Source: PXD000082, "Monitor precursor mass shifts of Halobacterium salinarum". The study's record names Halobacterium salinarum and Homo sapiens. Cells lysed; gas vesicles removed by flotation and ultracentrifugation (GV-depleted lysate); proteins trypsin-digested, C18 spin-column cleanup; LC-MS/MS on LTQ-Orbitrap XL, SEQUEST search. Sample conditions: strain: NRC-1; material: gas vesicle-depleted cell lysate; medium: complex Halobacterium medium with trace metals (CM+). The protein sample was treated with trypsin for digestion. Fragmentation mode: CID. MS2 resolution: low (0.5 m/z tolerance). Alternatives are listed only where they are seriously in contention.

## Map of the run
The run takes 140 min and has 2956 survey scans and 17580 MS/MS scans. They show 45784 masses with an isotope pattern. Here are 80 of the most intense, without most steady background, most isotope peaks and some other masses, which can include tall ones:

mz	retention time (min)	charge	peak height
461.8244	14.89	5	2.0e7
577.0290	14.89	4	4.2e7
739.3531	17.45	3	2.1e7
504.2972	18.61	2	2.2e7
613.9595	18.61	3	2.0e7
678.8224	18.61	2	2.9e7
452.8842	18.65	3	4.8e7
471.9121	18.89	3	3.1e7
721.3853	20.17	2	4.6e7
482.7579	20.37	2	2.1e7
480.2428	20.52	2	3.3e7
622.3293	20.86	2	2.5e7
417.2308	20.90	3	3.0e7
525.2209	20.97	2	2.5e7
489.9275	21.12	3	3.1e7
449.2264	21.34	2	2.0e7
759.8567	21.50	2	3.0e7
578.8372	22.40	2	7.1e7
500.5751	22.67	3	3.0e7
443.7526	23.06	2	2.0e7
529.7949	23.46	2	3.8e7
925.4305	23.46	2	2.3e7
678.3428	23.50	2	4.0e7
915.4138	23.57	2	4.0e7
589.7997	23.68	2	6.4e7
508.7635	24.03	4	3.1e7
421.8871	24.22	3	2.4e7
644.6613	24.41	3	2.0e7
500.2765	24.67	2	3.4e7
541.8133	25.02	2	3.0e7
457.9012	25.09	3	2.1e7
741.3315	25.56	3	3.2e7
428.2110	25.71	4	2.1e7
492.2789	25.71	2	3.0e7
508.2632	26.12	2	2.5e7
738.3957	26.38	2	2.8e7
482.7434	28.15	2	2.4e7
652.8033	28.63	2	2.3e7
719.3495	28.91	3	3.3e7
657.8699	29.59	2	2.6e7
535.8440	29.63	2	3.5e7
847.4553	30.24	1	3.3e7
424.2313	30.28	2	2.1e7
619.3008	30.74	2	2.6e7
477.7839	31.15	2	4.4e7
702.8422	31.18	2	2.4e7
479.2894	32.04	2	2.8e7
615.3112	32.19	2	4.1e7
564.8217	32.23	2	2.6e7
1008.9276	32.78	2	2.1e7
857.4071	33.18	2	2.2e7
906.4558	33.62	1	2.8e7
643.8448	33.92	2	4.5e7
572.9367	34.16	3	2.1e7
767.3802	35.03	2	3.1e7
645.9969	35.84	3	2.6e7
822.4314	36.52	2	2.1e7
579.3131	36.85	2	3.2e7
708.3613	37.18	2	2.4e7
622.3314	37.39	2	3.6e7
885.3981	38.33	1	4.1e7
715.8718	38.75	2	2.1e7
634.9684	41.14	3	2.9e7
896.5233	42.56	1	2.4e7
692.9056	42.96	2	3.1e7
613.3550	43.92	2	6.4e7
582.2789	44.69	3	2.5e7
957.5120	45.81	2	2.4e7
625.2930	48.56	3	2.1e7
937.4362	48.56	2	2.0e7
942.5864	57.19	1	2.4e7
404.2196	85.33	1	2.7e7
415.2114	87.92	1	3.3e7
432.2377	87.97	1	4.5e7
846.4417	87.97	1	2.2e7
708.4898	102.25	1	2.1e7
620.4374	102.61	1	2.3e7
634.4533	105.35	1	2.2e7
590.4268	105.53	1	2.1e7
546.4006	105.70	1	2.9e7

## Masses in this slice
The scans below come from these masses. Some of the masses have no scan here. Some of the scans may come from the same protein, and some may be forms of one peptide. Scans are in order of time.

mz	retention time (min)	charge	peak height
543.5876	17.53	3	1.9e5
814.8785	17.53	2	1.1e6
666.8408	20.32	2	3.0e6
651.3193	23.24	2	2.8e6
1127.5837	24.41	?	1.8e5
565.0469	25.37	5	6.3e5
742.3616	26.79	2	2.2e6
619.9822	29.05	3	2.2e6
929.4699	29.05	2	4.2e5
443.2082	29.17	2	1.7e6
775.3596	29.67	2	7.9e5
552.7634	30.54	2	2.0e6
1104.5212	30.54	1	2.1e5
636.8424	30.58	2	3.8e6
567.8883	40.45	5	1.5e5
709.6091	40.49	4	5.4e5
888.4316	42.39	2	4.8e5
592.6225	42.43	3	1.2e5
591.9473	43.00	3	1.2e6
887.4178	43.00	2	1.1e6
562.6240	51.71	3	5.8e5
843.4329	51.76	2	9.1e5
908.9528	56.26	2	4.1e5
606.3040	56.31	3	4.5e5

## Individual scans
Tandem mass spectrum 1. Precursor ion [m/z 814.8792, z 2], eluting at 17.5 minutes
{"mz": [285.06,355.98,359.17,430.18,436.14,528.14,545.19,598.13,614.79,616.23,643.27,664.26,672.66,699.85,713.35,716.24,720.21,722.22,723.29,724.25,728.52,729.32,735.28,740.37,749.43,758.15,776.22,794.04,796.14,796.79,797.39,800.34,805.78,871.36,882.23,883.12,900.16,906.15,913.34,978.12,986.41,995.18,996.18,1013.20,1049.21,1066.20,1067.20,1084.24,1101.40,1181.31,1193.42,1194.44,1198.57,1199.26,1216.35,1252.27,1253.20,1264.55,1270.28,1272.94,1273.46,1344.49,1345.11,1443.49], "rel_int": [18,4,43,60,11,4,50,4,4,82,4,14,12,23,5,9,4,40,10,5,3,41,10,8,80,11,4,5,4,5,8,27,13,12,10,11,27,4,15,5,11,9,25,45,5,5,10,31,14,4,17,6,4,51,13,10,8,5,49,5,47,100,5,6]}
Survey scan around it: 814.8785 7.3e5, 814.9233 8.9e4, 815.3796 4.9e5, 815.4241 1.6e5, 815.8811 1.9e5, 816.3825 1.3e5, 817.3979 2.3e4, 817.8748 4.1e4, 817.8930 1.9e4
Candidate: NAVAGDDDAALADAPSR
Confidence in the match: 99%
Also possible: none close
From: Probable glycine dehydrogenase (decarboxylating) subunit 2 (gcvPB, Q9HPK0)
Annotation: 285.06 -> b3, 355.98 -> b4, 359.17 -> y3, 430.18 -> y4, 436.14 -> y9++, 545.19 -> y5, 598.13 -> y6-H2O, 616.23 -> y6, 643.27 -> b7, 672.66 -> y14++, 713.35 -> y15-H2O++, 722.22 -> y15++, 729.32 -> y7, 758.15 -> b8, 800.34 -> y8, 805.78 -> precursor-H2O++, 871.36 -> y9, 882.23 -> b10-H2O, 900.16 -> b10, 986.41 -> y10, 1013.20 -> b11, 1084.24 -> b12, 1101.40 -> y11, 1181.31 -> b13-H2O, 1198.57 -> y12-H2O, 1216.35 -> y12, 1273.46 -> y13, 1344.49 -> y14, 1443.49 -> y15

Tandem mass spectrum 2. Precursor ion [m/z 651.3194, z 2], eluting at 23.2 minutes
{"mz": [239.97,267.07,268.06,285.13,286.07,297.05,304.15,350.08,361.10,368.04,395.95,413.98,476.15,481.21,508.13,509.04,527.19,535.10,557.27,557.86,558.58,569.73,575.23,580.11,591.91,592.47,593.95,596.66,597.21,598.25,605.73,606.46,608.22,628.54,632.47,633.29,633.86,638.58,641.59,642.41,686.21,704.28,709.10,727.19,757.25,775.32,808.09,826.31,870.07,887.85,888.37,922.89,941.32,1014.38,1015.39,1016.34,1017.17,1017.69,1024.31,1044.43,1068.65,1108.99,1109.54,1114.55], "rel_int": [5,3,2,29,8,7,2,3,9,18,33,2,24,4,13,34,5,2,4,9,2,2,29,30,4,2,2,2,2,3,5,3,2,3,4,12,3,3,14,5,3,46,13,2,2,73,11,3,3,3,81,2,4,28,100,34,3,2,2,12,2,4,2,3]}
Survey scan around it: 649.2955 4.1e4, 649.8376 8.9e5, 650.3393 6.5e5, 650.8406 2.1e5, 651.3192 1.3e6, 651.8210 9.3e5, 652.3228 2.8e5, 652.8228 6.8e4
Candidate: EQGVLAEVDGER
Confidence in the match: 99%
Also possible: none close
From: Adenylate kinase (adk, Q9HPA7)
Annotation: 239.97 -> b2-H2O, 297.05 -> b3-H2O, 304.15 -> y2, 361.10 -> y3, 476.15 -> y4, 527.19 -> b5, 557.27 -> y5-H2O, 575.23 -> y5, 580.11 -> b6-H2O, 598.25 -> b6, 686.21 -> y6-H2O, 704.28 -> y6, 727.19 -> b7, 757.25 -> y7-H2O, 775.32 -> y7, 826.31 -> b8, 888.37 -> y8, 941.32 -> b9, 1044.43 -> y10, 1109.54 -> b11-H2O

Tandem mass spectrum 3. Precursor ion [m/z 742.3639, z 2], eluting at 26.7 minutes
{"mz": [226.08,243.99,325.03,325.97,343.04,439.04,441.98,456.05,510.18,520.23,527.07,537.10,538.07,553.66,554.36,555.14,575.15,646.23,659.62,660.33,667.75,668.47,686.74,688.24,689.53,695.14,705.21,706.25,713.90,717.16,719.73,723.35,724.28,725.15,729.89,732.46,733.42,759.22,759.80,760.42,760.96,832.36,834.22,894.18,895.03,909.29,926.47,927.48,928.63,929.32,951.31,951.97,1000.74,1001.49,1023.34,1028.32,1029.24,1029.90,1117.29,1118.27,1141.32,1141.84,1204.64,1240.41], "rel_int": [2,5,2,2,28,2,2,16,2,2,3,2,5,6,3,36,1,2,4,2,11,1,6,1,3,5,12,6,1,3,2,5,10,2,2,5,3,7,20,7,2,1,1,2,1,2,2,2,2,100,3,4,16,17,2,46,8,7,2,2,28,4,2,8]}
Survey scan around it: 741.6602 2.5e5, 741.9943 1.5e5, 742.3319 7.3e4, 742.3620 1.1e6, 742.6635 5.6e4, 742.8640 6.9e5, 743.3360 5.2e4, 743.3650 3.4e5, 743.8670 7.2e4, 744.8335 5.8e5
Candidate: NEVIVPDAAHGTNF
Confidence in the match: 99%
Also possible: none close
From: Probable glycine dehydrogenase (decarboxylating) subunit 2 (gcvPB, Q9HPK0)
Annotation: 243.99 -> b2, 325.03 -> b3-H2O, 343.04 -> b3, 439.04 -> b4-NH3, 456.05 -> b4, 527.07 -> a5, 538.07 -> b5-NH3, 555.14 -> b5, 575.15 -> y5, 717.16 -> y7, 909.29 -> b9, 929.32 -> y9, 1028.32 -> y10, 1029.24 -> y10 iso1, 1141.32 -> y11, 1240.41 -> y12

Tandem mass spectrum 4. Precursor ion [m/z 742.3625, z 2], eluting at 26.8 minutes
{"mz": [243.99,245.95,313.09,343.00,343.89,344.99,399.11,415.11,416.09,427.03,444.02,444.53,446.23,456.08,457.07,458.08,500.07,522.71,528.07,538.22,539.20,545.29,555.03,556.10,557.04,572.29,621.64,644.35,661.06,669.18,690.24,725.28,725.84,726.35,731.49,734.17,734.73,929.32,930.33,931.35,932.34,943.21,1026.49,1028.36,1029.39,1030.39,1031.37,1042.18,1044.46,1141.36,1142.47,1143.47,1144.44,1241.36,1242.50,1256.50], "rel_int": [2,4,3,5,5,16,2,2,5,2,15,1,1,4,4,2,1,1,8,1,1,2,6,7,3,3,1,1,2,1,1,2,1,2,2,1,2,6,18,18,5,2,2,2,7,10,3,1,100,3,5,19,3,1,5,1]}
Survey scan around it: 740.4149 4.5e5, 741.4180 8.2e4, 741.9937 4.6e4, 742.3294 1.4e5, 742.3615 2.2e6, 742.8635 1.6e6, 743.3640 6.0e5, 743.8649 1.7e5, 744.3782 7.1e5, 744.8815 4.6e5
Candidate: NEVIVPDAAHGTNF
Confidence in the match: 40%
Also possible: something else 60%
From: Probable glycine dehydrogenase (decarboxylating) subunit 2 (gcvPB, Q9HPK0), if the peptide is right
Annotation: 243.99 -> b2, 343.00 -> b3, 456.08 -> b4, 555.03 -> b5, 929.32 -> y9, 1029.39 -> b10-NH3, 1141.36 -> y11

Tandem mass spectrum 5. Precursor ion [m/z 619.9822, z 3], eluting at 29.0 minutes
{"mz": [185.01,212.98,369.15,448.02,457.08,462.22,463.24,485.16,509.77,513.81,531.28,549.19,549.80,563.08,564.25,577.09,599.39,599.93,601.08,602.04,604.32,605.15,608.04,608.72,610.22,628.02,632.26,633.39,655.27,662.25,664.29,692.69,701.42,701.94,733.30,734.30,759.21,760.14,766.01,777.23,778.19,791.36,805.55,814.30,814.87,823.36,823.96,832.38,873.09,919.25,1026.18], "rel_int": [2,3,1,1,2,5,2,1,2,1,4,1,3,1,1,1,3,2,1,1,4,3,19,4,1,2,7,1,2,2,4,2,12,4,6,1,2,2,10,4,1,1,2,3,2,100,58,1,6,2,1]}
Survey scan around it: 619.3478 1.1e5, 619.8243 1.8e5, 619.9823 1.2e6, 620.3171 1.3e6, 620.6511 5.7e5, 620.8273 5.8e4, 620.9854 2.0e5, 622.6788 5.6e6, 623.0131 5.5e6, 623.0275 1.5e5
Candidate: LVDEFGVEHVTTGDALR
Confidence in the match: 99%
Also possible: none close
From: Adenylate kinase (adk, Q9HPA7)
Annotation: 212.98 -> b2, 531.28 -> y5, 549.80 -> y10++, 599.39 -> y11++, 604.32 -> b5, 628.02 -> y12++, 632.26 -> y6, 633.39 -> y6 iso1, 664.29 -> b12++, 701.42 -> y13++, 733.30 -> y7, 734.30 -> y7 iso1, 766.01 -> y14++, 823.36 -> y15++, 873.09 -> y16++

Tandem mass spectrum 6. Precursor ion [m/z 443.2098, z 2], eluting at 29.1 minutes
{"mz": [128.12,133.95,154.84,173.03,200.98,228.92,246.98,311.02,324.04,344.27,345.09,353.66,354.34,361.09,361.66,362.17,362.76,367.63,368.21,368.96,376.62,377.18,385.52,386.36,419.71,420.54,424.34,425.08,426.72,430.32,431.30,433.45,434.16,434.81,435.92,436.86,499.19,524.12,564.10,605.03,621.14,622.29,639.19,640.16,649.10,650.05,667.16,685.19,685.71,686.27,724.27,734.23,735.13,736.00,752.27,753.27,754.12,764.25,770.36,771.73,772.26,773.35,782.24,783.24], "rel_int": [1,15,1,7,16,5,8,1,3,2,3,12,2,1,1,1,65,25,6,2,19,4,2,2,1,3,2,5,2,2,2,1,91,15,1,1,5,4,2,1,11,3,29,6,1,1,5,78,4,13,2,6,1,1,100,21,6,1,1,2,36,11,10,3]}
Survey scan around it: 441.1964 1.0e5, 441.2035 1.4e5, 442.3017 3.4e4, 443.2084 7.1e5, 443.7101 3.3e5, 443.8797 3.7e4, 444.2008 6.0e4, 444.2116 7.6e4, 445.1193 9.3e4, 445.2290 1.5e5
Candidate: LSWHDLD
Confidence in the match: 95%
Also possible: none close
From: Probable glycine dehydrogenase (decarboxylating) subunit 2 (gcvPB, Q9HPK0)
Annotation: 133.95 -> y1, 173.03 -> a2, 200.98 -> b2, 246.98 -> y2, 367.63 -> b6-H2O++, 376.62 -> b6++, 434.16 -> precursor-H2O++, 499.19 -> y4, 524.12 -> b4, 621.14 -> b5-H2O, 622.29 -> b5-H2O iso1, 639.19 -> b5, 640.16 -> b5 iso1, 667.16 -> y5-H2O, 685.19 -> y5, 724.27 -> a6, 734.23 -> b6-H2O, 735.13 -> b6-H2O iso1, 752.27 -> b6, 753.27 -> b6 iso1, 772.26 -> y6, 773.35 -> y6 iso1

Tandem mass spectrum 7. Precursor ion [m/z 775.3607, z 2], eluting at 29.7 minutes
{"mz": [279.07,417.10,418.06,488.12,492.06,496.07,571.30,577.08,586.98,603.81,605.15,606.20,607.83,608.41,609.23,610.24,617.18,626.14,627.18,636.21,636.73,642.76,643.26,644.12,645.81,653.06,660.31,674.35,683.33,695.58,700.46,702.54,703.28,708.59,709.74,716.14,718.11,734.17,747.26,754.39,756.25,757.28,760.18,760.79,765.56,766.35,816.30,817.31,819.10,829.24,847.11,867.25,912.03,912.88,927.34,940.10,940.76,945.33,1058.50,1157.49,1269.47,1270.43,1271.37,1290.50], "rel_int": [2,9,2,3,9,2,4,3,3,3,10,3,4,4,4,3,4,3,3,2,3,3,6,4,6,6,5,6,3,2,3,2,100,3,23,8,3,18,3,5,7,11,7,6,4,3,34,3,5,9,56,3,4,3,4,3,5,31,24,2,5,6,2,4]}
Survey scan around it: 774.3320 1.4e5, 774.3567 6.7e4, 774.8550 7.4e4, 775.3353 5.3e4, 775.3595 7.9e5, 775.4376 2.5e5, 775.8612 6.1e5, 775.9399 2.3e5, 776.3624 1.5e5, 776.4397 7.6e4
Candidate: GGYDVIELPSGDDGR
Confidence in the match: 99%
Also possible: none close
From: Probable glycine dehydrogenase (decarboxylating) subunit 2 (gcvPB, Q9HPK0)
Annotation: 492.06 -> b5, 605.15 -> b6, 703.28 -> y7, 709.74 -> y13-H2O++ or y13-NH3++, 716.14 -> b7-H2O, 734.17 -> b7, 816.30 -> y8, 817.31 -> y8 iso1, 829.24 -> b8-H2O, 847.11 -> b8, 945.33 -> y9, 1058.50 -> y10, 1157.49 -> y11, 1290.50 -> a13

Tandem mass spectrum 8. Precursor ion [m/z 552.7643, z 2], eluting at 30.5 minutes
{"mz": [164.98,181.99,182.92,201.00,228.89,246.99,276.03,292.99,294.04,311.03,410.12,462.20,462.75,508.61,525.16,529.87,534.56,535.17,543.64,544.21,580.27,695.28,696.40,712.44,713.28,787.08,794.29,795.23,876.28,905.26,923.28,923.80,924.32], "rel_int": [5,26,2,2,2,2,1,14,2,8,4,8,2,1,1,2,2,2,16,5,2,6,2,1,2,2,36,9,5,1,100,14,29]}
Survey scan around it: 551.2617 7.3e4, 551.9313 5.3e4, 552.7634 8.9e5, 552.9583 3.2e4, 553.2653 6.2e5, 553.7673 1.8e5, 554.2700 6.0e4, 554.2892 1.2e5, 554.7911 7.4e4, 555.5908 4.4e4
Candidate: DITHLDVEY
Confidence in the match: 99%
Also possible: none close
From: Adenylate kinase (adk, Q9HPA7)
Annotation: 164.98 -> y1-NH3, 181.99 -> y1, 201.00 -> a2, 292.99 -> y2-H2O, 311.03 -> y2, 410.12 -> y3, 462.20 -> b8++, 543.64 -> precursor-H2O++, 580.27 -> b5, 695.28 -> b6, 696.40 -> b6 iso1, 794.29 -> b7, 795.23 -> b7 iso1, 876.28 -> y7, 923.28 -> b8

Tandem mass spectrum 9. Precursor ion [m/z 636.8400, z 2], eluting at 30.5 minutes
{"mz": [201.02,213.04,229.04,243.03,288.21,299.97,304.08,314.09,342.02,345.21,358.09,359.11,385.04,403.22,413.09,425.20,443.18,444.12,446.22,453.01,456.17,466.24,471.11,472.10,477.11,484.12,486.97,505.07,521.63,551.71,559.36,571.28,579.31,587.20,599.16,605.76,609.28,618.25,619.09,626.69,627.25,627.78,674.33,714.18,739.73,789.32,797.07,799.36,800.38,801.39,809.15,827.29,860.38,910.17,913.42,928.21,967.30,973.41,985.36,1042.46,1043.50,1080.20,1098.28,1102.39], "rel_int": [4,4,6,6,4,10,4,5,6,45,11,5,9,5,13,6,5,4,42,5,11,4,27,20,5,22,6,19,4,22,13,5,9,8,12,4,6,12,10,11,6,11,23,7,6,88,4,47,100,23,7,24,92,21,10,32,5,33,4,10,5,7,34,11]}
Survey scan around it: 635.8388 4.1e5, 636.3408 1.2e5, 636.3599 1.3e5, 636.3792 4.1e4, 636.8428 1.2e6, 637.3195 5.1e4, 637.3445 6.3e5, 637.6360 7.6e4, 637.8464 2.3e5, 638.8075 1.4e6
Candidate: VAELADDITGLR
Confidence in the match: 90%
Also possible: none close
From: F420H2:NADP oxidoreductase (npdG, Q9HMC5)
Annotation: 288.21 -> y2, 299.97 -> b3, 345.21 -> y3, 385.04 -> a4, 413.09 -> b4, 446.22 -> y4, 456.17 -> a5, 466.24 -> b5-H2O, 484.12 -> b5, 551.71 -> y10++, 559.36 -> y5, 571.28 -> a6, 587.20 -> y11++, 599.16 -> b6, 674.33 -> y6, 714.18 -> b7, 789.32 -> y7, 827.29 -> b8, 860.38 -> y8, 928.21 -> b9, 967.30 -> b10-H2O, 973.41 -> y9, 985.36 -> b10, 1102.39 -> y10

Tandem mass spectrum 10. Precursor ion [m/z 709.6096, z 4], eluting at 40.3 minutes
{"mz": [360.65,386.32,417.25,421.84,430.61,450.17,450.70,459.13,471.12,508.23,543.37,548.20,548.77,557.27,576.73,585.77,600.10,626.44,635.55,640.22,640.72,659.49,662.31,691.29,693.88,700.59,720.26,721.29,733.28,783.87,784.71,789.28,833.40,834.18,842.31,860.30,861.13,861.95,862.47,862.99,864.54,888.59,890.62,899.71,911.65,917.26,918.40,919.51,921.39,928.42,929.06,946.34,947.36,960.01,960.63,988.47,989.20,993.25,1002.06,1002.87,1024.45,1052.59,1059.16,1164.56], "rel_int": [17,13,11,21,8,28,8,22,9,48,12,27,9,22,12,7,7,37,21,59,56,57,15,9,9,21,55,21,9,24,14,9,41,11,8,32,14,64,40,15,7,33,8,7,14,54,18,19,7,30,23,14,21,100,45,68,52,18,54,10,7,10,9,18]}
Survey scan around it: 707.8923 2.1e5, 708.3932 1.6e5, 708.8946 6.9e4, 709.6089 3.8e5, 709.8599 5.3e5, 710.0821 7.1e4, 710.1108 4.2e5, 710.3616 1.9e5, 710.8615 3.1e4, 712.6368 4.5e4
Candidate: ATPHGGGGPGAGPVGVTDELAGFLPDPHVR
Confidence in the match: 99%
Also possible: none close
From: Probable glycine dehydrogenase (decarboxylating) subunit 2 (gcvPB, Q9HPK0)
Annotation: 360.65 -> y6++, 417.25 -> y7++, 430.61 -> b11++, 459.13 -> b12++, 508.23 -> y4, 557.27 -> b14++, 576.73 -> b15-H2O++, 585.77 -> b15++, 626.44 -> b16-H2O++, 635.55 -> b16++, 640.22 -> y18+++, 659.49 -> y19+++, 720.26 -> y6, 721.29 -> y6 iso1, 733.28 -> y13++, 783.87 -> y14++, 789.28 -> b10, 833.40 -> y7, 842.31 -> b11-H2O, 860.30 -> b11, 861.13 -> b11 iso1, 861.95 -> y16++, 864.54 -> b20++, 888.59 -> y28+++, 899.71 -> b21++, 911.65 -> y17++, 917.26 -> b12, 918.40 -> b12 iso1, 919.51 -> b22-H2O++, 928.42 -> b22++, 960.01 -> y18++, 988.47 -> y19++, 1002.06 -> b23++, 1024.45 -> y20++, 1052.59 -> y21++, 1164.56 -> b26++

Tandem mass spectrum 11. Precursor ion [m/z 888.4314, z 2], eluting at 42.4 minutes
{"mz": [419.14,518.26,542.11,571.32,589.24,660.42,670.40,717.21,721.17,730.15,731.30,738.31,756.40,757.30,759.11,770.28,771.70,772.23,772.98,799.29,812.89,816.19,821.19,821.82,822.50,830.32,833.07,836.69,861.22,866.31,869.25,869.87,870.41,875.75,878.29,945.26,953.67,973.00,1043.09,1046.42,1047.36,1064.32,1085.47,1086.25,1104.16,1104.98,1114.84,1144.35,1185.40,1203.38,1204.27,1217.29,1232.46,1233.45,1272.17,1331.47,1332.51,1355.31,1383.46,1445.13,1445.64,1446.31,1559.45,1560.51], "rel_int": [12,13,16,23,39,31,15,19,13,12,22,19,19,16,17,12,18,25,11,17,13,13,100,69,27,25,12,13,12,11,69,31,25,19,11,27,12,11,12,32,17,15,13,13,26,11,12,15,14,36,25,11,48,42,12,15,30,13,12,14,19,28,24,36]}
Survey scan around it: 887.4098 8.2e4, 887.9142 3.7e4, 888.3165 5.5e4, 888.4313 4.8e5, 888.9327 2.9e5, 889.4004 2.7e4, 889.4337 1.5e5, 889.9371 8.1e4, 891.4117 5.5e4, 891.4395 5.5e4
Candidate: TPDEVWTDVAAAVDER at M+2
Confidence in the match: 90%
Also possible: none close
From: Adenylate kinase (adk, Q9HPA7)
Annotation: 419.14 -> y3, 518.26 -> y4, 542.11 -> b5, 589.24 -> y5, 660.42 -> y6, 731.30 -> y7, 830.32 -> y8, 878.29 -> precursor-H2O++, 945.26 -> y9, 1046.42 -> y10, 1047.36 -> y10 iso1, 1185.40 -> b11, 1232.46 -> y11, 1233.45 -> y11 iso1, 1331.47 -> y12

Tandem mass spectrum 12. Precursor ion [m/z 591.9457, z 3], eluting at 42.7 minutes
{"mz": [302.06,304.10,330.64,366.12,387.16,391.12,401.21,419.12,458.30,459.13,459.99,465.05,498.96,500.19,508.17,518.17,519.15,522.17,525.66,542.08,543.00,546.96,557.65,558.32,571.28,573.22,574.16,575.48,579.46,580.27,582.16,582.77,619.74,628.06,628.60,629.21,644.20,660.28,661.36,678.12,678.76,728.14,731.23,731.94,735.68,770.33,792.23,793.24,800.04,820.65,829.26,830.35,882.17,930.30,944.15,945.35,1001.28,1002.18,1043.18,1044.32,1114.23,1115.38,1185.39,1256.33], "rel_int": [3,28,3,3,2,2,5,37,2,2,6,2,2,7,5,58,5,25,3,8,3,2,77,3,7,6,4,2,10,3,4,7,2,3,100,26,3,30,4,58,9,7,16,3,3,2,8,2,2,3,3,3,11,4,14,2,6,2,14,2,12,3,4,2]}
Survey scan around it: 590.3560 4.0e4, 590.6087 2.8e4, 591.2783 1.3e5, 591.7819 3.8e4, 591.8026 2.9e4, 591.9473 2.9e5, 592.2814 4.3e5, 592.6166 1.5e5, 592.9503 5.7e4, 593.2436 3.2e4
Candidate: TPDEVWTDVAAAVDER
Confidence in the match: 99%
Also possible: none close
From: Adenylate kinase (adk, Q9HPA7)
Annotation: 304.10 -> y2, 419.12 -> y3, 500.19 -> y4-H2O, 518.17 -> y4, 519.15 -> y4 iso1, 522.17 -> b9++, 542.08 -> b5, 543.00 -> b5 iso1, 557.65 -> b10++, 628.60 -> b12++, 660.28 -> y6, 661.36 -> y6 iso1, 678.12 -> b13++, 728.14 -> b6, 731.23 -> y7, 735.68 -> b14++, 829.26 -> b7, 944.15 -> b8, 945.35 -> y9, 1043.18 -> b9, 1044.32 -> b9 iso1, 1114.23 -> b10, 1115.38 -> b10 iso1, 1185.39 -> b11, 1256.33 -> b12

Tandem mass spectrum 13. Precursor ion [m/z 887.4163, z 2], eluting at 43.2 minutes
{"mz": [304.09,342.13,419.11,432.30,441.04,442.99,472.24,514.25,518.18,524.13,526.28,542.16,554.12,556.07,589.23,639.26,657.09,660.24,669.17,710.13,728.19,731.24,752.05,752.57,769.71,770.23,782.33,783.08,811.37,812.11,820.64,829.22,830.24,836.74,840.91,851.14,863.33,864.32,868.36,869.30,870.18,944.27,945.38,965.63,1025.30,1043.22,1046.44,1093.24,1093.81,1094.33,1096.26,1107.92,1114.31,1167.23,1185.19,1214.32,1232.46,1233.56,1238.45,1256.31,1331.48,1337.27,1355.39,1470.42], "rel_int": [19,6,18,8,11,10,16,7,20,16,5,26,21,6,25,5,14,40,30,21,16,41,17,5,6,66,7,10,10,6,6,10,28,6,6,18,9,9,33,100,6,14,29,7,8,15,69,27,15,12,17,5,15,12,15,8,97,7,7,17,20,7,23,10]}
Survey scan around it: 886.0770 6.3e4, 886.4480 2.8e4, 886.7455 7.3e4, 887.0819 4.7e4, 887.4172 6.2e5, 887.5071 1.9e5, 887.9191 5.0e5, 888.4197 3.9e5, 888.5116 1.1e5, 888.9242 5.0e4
Same neutral mass as scan 12, in a different charge state and at about the same time. Shared peaks include that scan's b8, b10, y2, y3, y4, y6, y7 and y9.
Candidate: TPDEVWTDVAAAVDER
Confidence in the match: 99%
Also possible: none close
From: Adenylate kinase (adk, Q9HPA7)
Annotation: 304.09 -> y2, 419.11 -> y3, 442.99 -> b4, 514.25 -> a5, 518.18 -> y4, 524.13 -> b5-H2O, 542.16 -> b5, 589.23 -> y5, 660.24 -> y6, 710.13 -> b6-H2O, 728.19 -> b6, 731.24 -> y7, 811.37 -> b7-H2O, 829.22 -> b7, 830.24 -> y8, 836.74 -> y15++, 944.27 -> b8, 945.38 -> y9, 1025.30 -> b9-H2O, 1046.44 -> y10, 1114.31 -> b10, 1232.46 -> y11, 1233.56 -> y11 iso1, 1238.45 -> b12-H2O, 1331.48 -> y12

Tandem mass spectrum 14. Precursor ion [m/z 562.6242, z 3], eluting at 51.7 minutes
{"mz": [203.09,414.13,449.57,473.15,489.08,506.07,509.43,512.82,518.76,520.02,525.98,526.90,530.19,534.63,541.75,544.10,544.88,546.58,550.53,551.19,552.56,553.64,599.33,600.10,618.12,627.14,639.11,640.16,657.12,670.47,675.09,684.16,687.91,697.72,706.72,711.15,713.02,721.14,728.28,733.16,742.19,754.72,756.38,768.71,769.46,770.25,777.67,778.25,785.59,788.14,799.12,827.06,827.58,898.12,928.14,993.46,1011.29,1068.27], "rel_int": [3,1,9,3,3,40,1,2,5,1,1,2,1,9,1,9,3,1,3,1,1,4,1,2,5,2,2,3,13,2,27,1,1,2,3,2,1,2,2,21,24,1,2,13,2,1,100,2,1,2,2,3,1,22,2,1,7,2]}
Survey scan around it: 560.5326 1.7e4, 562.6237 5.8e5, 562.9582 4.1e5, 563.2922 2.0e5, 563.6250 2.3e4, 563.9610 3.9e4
Candidate: VDLDALEAALGENTAAL
Confidence in the match: 99%
Also possible: none close
From: Probable glycine dehydrogenase (decarboxylating) subunit 2 (gcvPB, Q9HPK0)
Annotation: 203.09 -> y2, 449.57 -> b9++, 489.08 -> y5, 506.07 -> b10++, 534.63 -> b11++, 618.12 -> y6, 657.12 -> y7-H2O, 675.09 -> y7, 706.72 -> b14++, 733.16 -> b15-H2O++, 742.19 -> b15++, 768.71 -> b16-H2O++, 777.67 -> b16++, 788.14 -> y8, 827.06 -> b8, 898.12 -> b9, 1011.29 -> b10

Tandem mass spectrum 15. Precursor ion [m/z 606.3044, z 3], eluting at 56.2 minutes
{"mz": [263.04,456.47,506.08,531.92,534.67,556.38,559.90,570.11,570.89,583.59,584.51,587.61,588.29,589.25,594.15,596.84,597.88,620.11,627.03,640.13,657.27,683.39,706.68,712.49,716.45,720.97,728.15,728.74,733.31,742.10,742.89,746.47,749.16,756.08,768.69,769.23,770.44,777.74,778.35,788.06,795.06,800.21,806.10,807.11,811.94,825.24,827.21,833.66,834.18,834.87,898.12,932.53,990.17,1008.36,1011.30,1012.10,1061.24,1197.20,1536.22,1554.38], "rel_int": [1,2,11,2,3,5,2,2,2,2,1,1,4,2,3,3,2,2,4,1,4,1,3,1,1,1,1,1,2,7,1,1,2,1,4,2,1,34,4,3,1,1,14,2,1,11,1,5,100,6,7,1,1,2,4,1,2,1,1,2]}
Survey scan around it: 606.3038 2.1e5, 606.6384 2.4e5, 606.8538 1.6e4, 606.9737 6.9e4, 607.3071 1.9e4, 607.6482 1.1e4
Against scan 14, this peptide measures about 131.04 Da heavier. Recurring here: scan 14's b9, b10, b11++, b14++, b15++ and b16++. Moved by the same mass: that scan's y6 to 749.16 (y7 here), y7 to 806.10 (y8 here).
Candidate: VDLDALEAALGENTAALM
Confidence in the match: 90%
Also possible: none close
From: Probable glycine dehydrogenase (decarboxylating) subunit 2 (gcvPB, Q9HPK0)
Annotation: 506.08 -> y5, 534.67 -> b11++, 627.03 -> b6, 706.68 -> b14++, 742.10 -> b15++, 749.16 -> y7, 768.69 -> b16-H2O++, 777.74 -> b16++, 788.06 -> y8-H2O, 806.10 -> y8, 807.11 -> y8 iso1, 825.24 -> b17-H2O++, 834.18 -> b17++, 898.12 -> b9, 1011.30 -> b10

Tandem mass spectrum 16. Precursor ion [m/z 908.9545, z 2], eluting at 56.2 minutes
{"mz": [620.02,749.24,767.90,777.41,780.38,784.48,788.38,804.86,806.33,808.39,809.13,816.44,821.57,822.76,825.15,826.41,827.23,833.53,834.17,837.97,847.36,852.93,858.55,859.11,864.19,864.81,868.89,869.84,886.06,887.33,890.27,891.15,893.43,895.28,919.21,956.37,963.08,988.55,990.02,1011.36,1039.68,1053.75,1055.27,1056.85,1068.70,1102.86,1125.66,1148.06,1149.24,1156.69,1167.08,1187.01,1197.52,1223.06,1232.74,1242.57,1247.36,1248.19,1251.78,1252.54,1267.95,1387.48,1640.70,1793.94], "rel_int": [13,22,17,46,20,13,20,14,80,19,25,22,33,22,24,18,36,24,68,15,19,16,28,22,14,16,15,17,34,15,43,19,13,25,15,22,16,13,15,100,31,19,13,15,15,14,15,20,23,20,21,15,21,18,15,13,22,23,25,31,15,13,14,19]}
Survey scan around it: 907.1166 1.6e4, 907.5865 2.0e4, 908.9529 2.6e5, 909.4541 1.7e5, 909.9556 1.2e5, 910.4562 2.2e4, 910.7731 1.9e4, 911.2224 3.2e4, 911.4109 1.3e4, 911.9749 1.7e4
Same neutral mass as scan 15, at another charge and at about the same time. The peaks in common include scan 15's b10, y7 and y8.
Candidate: VDLDALEAALGENTAALM
Confidence in the match: 50%
Also possible: something else 50%
From: Probable glycine dehydrogenase (decarboxylating) subunit 2 (gcvPB, Q9HPK0), if the peptide is right
Annotation: 620.02 -> y6, 749.24 -> y7, 806.33 -> y8, 827.23 -> b8, 919.21 -> y9, 1011.36 -> b10, 1197.52 -> b12

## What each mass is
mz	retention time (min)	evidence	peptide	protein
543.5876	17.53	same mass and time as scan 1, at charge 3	NAVAGDDDAALADAPSR	gcvPB
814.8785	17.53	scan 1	NAVAGDDDAALADAPSR	gcvPB
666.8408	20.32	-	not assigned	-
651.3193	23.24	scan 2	EQGVLAEVDGER	adk
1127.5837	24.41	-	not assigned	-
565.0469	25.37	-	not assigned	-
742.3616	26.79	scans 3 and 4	NEVIVPDAAHGTNF	gcvPB
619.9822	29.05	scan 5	LVDEFGVEHVTTGDALR	adk
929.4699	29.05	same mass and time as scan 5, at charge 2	LVDEFGVEHVTTGDALR	adk
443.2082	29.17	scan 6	LSWHDLD	gcvPB
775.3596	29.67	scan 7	GGYDVIELPSGDDGR	gcvPB
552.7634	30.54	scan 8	DITHLDVEY	adk
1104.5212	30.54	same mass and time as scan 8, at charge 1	DITHLDVEY	adk
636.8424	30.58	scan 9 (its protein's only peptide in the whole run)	VAELADDITGLR	npdG (rests on one peptide)
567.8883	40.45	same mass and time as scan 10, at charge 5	ATPHGGGGPGAGPVGVTDELAGFLPDPHVR	gcvPB
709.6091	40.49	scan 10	ATPHGGGGPGAGPVGVTDELAGFLPDPHVR	gcvPB
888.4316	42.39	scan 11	TPDEVWTDVAAAVDER at M+2	adk
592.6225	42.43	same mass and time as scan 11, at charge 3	TPDEVWTDVAAAVDER at M+2	adk
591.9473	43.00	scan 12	TPDEVWTDVAAAVDER	adk
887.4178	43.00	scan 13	TPDEVWTDVAAAVDER	adk
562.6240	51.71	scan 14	VDLDALEAALGENTAAL	gcvPB
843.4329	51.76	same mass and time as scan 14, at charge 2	VDLDALEAALGENTAAL	gcvPB
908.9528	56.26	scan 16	VDLDALEAALGENTAALM (uncertain)	gcvPB, if the peptide is right
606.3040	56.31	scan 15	VDLDALEAALGENTAALM	gcvPB

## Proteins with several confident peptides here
- Scans 1, 3, 6, 7, 10, 14 and 15: 7 peptides of Probable glycine dehydrogenase (decarboxylating) subunit 2 (gcvPB, Q9HPK0). These scans cover residues 161-174, 180-212, 273-302, 434-450 and 467-473 of its 473 residues. Scans 4 and 16 may belong here too.
- Scans 2, 5, 8, 11, 12 and 13: 4 peptides of Adenylate kinase (adk, Q9HPA7). These scans cover residues 23-39, 45-53 and 187-214 of its 216 residues.